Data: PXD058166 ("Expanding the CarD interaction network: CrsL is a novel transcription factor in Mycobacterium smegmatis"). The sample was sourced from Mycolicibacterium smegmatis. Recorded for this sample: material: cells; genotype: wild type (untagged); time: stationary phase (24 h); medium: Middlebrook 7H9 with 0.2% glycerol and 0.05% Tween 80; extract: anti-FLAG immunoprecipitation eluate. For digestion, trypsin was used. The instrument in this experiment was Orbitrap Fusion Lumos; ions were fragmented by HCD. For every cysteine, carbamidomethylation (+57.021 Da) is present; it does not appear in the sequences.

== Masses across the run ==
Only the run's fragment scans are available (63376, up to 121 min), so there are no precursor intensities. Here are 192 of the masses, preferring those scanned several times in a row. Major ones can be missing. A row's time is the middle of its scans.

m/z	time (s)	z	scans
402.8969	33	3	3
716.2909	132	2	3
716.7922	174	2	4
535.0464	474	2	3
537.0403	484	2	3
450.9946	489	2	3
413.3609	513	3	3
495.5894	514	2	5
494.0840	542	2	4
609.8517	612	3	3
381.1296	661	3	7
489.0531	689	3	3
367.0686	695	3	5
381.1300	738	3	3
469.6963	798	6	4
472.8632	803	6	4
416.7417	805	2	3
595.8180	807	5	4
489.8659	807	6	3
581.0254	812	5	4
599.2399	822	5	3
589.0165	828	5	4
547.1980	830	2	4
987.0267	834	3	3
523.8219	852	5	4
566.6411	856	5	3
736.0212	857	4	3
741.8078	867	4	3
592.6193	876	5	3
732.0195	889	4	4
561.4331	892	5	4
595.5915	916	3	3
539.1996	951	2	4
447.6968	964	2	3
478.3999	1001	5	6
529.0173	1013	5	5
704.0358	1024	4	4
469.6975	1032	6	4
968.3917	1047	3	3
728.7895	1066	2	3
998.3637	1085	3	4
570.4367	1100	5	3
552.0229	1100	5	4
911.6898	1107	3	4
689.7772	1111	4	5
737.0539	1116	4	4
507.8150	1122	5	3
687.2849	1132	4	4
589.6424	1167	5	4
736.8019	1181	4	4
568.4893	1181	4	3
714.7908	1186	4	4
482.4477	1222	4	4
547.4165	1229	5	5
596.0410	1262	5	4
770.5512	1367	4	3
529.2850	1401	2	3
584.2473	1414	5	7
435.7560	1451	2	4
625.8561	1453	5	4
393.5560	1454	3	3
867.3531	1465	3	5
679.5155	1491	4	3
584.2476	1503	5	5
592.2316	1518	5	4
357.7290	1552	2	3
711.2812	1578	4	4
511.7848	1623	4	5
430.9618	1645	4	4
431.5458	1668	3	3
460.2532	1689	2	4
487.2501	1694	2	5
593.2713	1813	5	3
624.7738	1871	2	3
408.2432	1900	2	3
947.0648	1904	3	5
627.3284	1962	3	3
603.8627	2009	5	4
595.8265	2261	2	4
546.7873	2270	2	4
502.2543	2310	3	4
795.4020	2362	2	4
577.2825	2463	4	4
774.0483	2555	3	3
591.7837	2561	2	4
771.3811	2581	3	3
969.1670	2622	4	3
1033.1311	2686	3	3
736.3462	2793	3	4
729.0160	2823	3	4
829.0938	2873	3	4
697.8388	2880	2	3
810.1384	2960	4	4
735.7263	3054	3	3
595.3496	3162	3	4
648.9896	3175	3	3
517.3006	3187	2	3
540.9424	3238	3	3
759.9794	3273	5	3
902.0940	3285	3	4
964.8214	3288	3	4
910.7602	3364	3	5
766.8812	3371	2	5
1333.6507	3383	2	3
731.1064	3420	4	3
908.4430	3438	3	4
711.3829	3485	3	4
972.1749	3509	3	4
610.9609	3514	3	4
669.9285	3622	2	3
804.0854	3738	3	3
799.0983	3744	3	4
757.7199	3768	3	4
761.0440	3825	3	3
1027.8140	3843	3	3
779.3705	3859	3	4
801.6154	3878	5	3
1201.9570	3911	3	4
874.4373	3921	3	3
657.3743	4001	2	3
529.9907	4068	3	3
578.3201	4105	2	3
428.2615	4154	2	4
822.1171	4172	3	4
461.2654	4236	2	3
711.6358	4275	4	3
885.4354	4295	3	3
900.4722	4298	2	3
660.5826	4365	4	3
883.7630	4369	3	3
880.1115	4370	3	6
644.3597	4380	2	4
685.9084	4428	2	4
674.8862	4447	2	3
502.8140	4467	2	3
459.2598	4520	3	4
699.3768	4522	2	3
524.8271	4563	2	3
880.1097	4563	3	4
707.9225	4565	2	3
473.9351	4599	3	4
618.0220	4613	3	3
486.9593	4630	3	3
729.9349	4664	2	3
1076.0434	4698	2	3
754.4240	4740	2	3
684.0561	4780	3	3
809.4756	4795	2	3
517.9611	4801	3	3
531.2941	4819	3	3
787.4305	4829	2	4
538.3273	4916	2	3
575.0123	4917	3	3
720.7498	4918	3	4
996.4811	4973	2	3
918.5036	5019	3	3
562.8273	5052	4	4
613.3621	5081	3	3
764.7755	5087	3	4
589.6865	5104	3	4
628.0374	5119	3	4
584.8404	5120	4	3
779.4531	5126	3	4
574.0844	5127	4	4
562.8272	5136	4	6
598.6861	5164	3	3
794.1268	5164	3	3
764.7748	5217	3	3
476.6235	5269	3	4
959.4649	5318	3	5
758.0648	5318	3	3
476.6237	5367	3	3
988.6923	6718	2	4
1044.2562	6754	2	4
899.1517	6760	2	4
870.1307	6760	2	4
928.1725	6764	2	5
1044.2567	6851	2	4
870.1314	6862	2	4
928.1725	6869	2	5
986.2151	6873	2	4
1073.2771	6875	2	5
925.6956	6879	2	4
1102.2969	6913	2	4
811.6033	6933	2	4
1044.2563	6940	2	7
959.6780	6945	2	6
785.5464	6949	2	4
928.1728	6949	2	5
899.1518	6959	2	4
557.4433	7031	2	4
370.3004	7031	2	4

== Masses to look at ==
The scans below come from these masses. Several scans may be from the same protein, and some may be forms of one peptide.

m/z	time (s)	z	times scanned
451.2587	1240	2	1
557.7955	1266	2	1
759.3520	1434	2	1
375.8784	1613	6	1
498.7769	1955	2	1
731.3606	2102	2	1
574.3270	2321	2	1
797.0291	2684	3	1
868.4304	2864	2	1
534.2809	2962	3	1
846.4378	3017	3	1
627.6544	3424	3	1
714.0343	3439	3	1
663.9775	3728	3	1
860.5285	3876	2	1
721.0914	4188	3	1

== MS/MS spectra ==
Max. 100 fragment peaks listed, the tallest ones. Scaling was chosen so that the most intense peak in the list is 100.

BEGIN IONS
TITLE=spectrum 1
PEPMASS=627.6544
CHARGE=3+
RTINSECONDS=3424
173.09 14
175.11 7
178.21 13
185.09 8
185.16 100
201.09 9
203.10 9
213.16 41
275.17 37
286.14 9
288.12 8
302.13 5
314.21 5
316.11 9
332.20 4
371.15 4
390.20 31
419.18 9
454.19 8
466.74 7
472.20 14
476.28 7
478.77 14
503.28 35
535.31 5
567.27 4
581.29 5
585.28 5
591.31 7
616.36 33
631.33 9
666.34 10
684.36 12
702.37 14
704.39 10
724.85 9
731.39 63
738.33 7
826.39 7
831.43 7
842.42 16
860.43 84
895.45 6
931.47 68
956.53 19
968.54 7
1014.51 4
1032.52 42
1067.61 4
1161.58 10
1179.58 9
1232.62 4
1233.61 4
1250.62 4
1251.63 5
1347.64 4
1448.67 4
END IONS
Fragment annotation:
275.17,y3 +GAK
390.20,y4 +D
503.28,y5 +L
616.36,y6 +L
731.39,y7 +D
860.43,y8 +E
931.47,y9 +A
1032.52,y10 +T
1179.58,y11 +F
1250.62,y12 +A
213.16,b2 +LV
314.21,b3 +T
631.33,b6 +TTD
702.37,b7 +A
842.42,y8-H2O
1014.51,y10-H2O
1161.58,y11-H2O
581.29,y11-H2O^2+
1232.62,y12-H2O
1233.61,y12-NH3
1347.64,y13-H2O
724.85,y14-H2O^2+
826.39,y16-NH3^2+
684.36,b7-H2O
831.43,b8-H2O
185.16,a2
173.09,TA internal
175.11,TT-CO internal
185.09,TT-H2O internal
201.09,AE internal
203.10,TT internal
286.14,LDG internal
288.12,TDA internal
302.13,TAE internal
316.11,AED internal
419.18,TTTD internal
1251.63,y12 iso1
Rank 1: LVTTTDAFTAEDLLDGAK
Reliability: 99%
From: Superoxide dismutase [Cu-Zn] (sodC, A0QQQ1)

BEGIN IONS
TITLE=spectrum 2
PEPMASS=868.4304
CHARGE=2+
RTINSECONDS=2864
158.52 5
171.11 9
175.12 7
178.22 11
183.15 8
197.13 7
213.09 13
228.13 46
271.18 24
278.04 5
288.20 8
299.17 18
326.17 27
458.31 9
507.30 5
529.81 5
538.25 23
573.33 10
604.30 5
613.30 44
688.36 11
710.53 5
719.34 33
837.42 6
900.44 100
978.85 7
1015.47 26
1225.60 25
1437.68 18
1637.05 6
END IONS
Fragment annotation:
175.12,y1 +R
288.20,y2 +L
458.31,y4 +AV
573.33,y5 +D
688.36,y6 +D
900.44,y8 +PD
1015.47,y9 +D
1225.60,y11 +PL
613.30,y11^2+
1437.68,y13 +PD
719.34,y13^2+
171.11,b2 +VA
228.13,b3 +G
299.17,b4 +A
271.18,y2-NH3
604.30,y11-H2O^2+
213.09,PD internal
326.17,DPL internal
538.25,PDPLD internal
Rank 1: VAGAPDPLDPDDDAVLR
Reliability: 99%
From: Glucose-methanol-choline oxidoreductase (MSMEG_5967, A0R4V5)

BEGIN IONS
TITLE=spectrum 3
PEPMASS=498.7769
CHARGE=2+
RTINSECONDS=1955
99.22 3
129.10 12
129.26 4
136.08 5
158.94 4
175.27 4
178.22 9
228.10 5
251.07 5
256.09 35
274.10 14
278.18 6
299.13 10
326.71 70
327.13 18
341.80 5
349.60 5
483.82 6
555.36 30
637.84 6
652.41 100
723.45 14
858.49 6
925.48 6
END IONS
Fragment annotation:
555.36,y5
278.18,y5^2+
652.41,y6 +P
326.71,y6^2+
723.45,y7 +A
274.10,b3 +DGT
256.09,b3-H2O
327.13,b4-H2O
Rank 1: DGTAPPLLGR
Reliability: 90%
From: Glucose-methanol-choline oxidoreductase (MSMEG_5967, A0R4V5)

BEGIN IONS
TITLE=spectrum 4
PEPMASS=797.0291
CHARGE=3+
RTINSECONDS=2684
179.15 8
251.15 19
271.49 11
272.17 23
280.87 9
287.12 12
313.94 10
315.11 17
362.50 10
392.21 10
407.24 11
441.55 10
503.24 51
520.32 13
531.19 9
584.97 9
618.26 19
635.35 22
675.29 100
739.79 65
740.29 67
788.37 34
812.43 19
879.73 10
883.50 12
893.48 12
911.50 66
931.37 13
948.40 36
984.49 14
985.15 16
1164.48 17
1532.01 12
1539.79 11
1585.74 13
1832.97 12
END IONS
Fragment annotation:
272.17,y2 +PR
503.24,y4 +AC
618.26,y5 +D
675.29,y6 +G
788.37,y7 +L
948.40,y8 +C
1164.48,y10 +SE
739.79,y13^2+ +PGC
251.15,b2 +LH
407.24,b4 +VG
520.32,b5 +I
635.35,b6 +D
911.50,b8 +YL
931.37,y8-NH3
893.48,b8-H2O
883.50,a8
315.11,PGC internal
531.19,PGCSE internal
740.29,y13^2+ iso1
Rank 1: LHVGIDYLPGCSECLGDACPR
Reliability: 99%
From: Glucose-methanol-choline oxidoreductase (MSMEG_5967, A0R4V5)

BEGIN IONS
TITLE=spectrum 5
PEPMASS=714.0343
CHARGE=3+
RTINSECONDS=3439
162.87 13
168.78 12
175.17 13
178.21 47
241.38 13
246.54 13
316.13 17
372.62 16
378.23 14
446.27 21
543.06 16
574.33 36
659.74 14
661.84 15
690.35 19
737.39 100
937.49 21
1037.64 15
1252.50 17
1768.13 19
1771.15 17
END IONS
Fragment annotation:
446.27,y4
574.33,y6 +GA
737.39,y7 +Y
661.84,y14^2+
690.35,y15^2+ +G
Rank 1: AMAAVLGFGPGGSSTVYGAALSR
Reliability: 90%
From: Glucose-methanol-choline oxidoreductase (MSMEG_5967, A0R4V5)

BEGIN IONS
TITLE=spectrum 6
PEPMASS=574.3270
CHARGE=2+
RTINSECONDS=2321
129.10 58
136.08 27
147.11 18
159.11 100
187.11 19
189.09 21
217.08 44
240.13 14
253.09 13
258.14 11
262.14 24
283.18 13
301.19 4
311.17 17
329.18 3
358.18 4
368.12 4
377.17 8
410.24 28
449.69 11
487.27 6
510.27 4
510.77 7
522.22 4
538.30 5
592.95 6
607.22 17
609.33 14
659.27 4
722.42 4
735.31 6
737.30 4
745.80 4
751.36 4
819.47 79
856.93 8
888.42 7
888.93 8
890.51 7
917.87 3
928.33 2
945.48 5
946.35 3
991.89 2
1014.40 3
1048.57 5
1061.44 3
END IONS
Fragment annotation:
538.30,y4
609.33,y5 +A
722.42,y6 +I
819.47,y7 +P
410.24,y7^2+
890.51,y8 +A
1048.57,y10 +GT
258.14,b3 +VGT
329.18,b4 +A
487.27,y9-H2O^2+
240.13,b3-H2O
311.17,b4-H2O
129.10,a2
301.19,a4
136.08,imm(Y)
Rank 1: VGTAPIASYLR
Reliability: 99%
From: Glucose-methanol-choline oxidoreductase (MSMEG_5967, A0R4V5)

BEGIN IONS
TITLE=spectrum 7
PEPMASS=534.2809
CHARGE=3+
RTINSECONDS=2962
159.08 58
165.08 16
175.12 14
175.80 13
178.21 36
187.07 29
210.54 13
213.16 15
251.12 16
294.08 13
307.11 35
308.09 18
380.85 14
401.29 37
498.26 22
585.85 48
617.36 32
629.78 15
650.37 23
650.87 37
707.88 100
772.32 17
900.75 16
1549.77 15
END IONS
Fragment annotation:
175.12,y1 +R
401.29,y3 +LI
617.36,y5 +TD
585.85,y10^2+
650.37,y11^2+ +E
707.88,y12^2+ +D
187.07,b2 +DA
772.32,b7
159.08,a2
213.16,IV internal
650.87,y11^2+ iso1
Rank 1: DADEANRIVTDLIR
Reliability: 99%
From: Iron-sulfur cluster binding protein (MSMEI_0578, I7G3K6)

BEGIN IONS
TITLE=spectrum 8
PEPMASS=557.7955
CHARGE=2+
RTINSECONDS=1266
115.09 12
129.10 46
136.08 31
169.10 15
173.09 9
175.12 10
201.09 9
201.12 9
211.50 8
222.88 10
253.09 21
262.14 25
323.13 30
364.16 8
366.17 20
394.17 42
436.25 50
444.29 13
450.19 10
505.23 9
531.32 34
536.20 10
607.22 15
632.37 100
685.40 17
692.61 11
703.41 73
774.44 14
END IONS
Fragment annotation:
175.12,y1 +R
444.29,y4 +GVL
531.32,y5 +S
632.37,y6 +T
703.41,y7 +A
774.44,y8 +A
436.25,y9^2+ +P
685.40,y7-H2O
323.13,b4-H2O
394.17,b5-H2O
169.10,PA internal
173.09,AT internal
Rank 1: EGGPAATSGVLR
Reliability: 99%
From: Glucose-methanol-choline oxidoreductase (MSMEG_5967, A0R4V5)

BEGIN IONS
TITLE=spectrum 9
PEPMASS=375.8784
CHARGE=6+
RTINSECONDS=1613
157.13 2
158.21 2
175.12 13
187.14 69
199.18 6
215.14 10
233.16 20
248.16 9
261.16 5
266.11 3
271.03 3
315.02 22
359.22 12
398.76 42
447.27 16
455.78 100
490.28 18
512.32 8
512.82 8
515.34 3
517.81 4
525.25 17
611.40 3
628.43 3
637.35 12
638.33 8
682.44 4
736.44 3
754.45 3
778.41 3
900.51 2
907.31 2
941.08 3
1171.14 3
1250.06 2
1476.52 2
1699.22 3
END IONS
Fragment annotation: no assignments
Rank 1: unidentified

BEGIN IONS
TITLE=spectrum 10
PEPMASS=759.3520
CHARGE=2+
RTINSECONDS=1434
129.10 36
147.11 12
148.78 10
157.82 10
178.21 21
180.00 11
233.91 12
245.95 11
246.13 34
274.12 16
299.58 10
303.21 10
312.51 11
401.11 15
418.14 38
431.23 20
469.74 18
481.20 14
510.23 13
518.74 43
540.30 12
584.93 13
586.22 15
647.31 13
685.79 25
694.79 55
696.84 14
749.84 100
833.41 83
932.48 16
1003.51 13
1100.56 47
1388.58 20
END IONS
Fragment annotation:
431.23,y4
647.31,y6 +TD
833.41,y8 +SV
932.48,y9 +V
1003.51,y10 +A
1100.56,y11 +P
418.14,b4
586.22,b6 +PA
401.11,b4-NH3
Rank 1: MGNDPAVSVTDAQGR
Reliability: 90%
From: Glucose-methanol-choline oxidoreductase (MSMEG_5967, A0R4V5)

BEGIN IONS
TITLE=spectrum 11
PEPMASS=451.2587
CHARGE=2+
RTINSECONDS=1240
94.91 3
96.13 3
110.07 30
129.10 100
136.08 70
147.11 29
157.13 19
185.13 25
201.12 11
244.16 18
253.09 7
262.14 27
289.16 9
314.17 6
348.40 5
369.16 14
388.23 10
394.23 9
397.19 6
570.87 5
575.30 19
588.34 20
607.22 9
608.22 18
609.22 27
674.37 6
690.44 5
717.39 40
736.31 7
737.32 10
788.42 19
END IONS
Fragment annotation:
289.16,y2 +NR
388.23,y3 +V
588.34,y5 +SL
717.39,y6 +E
788.42,y7 +A
185.13,b2 +IA
314.17,b3 +E
157.13,a2
Rank 1: IAESLVNR
Reliability: 99%
From: Glucose-methanol-choline oxidoreductase (MSMEG_5967, A0R4V5)

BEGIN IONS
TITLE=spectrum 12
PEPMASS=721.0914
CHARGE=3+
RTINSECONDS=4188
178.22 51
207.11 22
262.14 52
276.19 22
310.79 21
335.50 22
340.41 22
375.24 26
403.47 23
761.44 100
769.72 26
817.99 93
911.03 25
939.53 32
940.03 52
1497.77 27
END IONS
Fragment annotation:
761.44,y16^2+
817.99,y17^2+ +L
911.03,y18^2+ +W
939.53,y19^2+ +G
940.03,y19^2+ iso1
Rank 1: LGLGWLGGGLEALRIPAAVAAR
Reliability: 60%
From: Glucose-methanol-choline oxidoreductase (MSMEG_5967, A0R4V5), if the peptide is right

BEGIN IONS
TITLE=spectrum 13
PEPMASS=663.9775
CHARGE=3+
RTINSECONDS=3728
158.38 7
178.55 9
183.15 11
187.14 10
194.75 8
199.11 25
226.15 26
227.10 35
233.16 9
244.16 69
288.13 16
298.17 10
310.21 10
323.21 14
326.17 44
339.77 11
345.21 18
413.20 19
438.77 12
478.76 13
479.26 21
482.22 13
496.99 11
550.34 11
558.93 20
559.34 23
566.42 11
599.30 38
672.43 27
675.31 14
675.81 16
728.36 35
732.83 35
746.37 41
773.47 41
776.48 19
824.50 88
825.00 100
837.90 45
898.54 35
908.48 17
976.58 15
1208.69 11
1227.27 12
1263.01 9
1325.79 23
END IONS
Fragment annotation:
478.76,y7^2+
675.31,y10^2+ +YDD
732.83,y11^2+ +D
837.90,y13^2+ +PI
558.93,y13^3+
288.13,a2
675.81,y10^2+ iso1
Rank 1: EWPIDYDDFRPFYAR
Reliability: 75%
From: Glucose-methanol-choline oxidoreductase (MSMEG_5967, A0R4V5), if the peptide is right

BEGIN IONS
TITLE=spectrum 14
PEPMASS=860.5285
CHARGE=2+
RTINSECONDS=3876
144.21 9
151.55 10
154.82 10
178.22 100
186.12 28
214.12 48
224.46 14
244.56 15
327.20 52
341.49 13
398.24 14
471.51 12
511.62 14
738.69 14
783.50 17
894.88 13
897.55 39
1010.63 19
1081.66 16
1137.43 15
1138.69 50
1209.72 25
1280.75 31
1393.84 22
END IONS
Fragment annotation:
783.50,y7
897.55,y8 +N
1010.63,y9 +L
1081.66,y10 +A
1138.69,y11 +G
1209.72,y12 +A
1280.75,y13 +A
1393.84,y14 +L
214.12,b2 +NV
327.20,b3 +I
186.12,a2
Rank 1: NVILAAGALNTPLLLAR
Reliability: 99%
From: Glucose-methanol-choline oxidoreductase (MSMEG_5967, A0R4V5)

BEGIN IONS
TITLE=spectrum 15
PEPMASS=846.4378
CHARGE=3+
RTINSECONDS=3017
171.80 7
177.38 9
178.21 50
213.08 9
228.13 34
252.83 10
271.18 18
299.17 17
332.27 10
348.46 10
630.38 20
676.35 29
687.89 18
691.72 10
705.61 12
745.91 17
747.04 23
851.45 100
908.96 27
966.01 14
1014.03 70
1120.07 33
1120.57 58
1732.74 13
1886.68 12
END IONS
Compared with scan 2, this peptide measures about 801.45 Da heavier. Recurring here: scan 2's b3 and b4. Moved by the same mass, divided by the ion's charge: that scan's y11^2+ to 1014.03 (y19^2+ here), y13^2+ to 1120.07 (y21^2+ here).
Fragment annotation:
630.38,y12^2+
687.89,y13^2+ +D
851.45,y16^2+ +PDD
908.96,y17^2+ +D
1014.03,y19^2+ +PL
1120.07,y21^2+ +PD
228.13,b3 +VAG
299.17,b4 +A
271.18,a4
213.08,PD internal
1120.57,y21^2+ iso1
Rank 1: VAGAPDPLDPDDDAVLRSPPPLGPR
Reliability: 90%
From: Glucose-methanol-choline oxidoreductase (MSMEG_5967, A0R4V5)

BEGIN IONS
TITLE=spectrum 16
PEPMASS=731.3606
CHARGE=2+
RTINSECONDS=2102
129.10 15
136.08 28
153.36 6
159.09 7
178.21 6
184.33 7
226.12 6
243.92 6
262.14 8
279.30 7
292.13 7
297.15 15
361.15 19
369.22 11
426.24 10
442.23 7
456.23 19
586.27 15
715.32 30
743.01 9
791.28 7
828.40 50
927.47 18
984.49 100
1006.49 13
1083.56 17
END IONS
Fragment annotation:
369.22,y3 +PPR
426.24,y4 +G
586.27,y5 +C
715.32,y6 +E
828.40,y7 +I
927.47,y8 +V
984.49,y9 +G
1083.56,y10 +V
292.13,b3 +AGY
361.15,b4-H2O
136.08,imm(Y)
Rank 1: AGYSVGVIECGPPR
Reliability: 99%
From: Glucose-methanol-choline oxidoreductase (MSMEG_5967, A0R4V5)

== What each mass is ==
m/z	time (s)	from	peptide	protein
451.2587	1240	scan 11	IAESLVNR	Glucose-methanol-choline oxidoreductase (A0R4V5)
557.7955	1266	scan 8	EGGPAATSGVLR	Glucose-methanol-choline oxidoreductase (A0R4V5)
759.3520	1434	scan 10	MGNDPAVSVTDAQGR	Glucose-methanol-choline oxidoreductase (A0R4V5)
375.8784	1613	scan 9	unknown	-
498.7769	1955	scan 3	DGTAPPLLGR	Glucose-methanol-choline oxidoreductase (A0R4V5)
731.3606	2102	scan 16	AGYSVGVIECGPPR	Glucose-methanol-choline oxidoreductase (A0R4V5)
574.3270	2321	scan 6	VGTAPIASYLR	Glucose-methanol-choline oxidoreductase (A0R4V5)
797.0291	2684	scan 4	LHVGIDYLPGCSECLGDACPR	Glucose-methanol-choline oxidoreductase (A0R4V5)
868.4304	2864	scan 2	VAGAPDPLDPDDDAVLR	Glucose-methanol-choline oxidoreductase (A0R4V5)
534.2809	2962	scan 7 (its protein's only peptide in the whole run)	DADEANRIVTDLIR	Iron-sulfur cluster binding protein (I7G3K6) (rests on one peptide)
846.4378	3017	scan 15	VAGAPDPLDPDDDAVLRSPPPLGPR	Glucose-methanol-choline oxidoreductase (A0R4V5)
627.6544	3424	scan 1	LVTTTDAFTAEDLLDGAK	sodC
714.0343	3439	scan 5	AMAAVLGFGPGGSSTVYGAALSR	Glucose-methanol-choline oxidoreductase (A0R4V5)
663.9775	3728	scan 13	EWPIDYDDFRPFYAR (uncertain)	Glucose-methanol-choline oxidoreductase (A0R4V5), if the peptide is right
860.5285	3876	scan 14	NVILAAGALNTPLLLAR	Glucose-methanol-choline oxidoreductase (A0R4V5)
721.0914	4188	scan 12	LGLGWLGGGLEALRIPAAVAAR (uncertain)	Glucose-methanol-choline oxidoreductase (A0R4V5), if the peptide is right

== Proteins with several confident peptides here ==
- Scans 2, 3, 4, 5, 6, 8, 10, 11, 14, 15 and 16: 11 peptides of Glucose-methanol-choline oxidoreductase (MSMEG_5967, A0R4V5). These scans cover residues 45-58, 103-125, 164-188, 206-226, 269-280, 286-302, 309-318, 363-373, 482-496 and 530-537 of its 551 residues. Scans 12 and 13 may belong here too.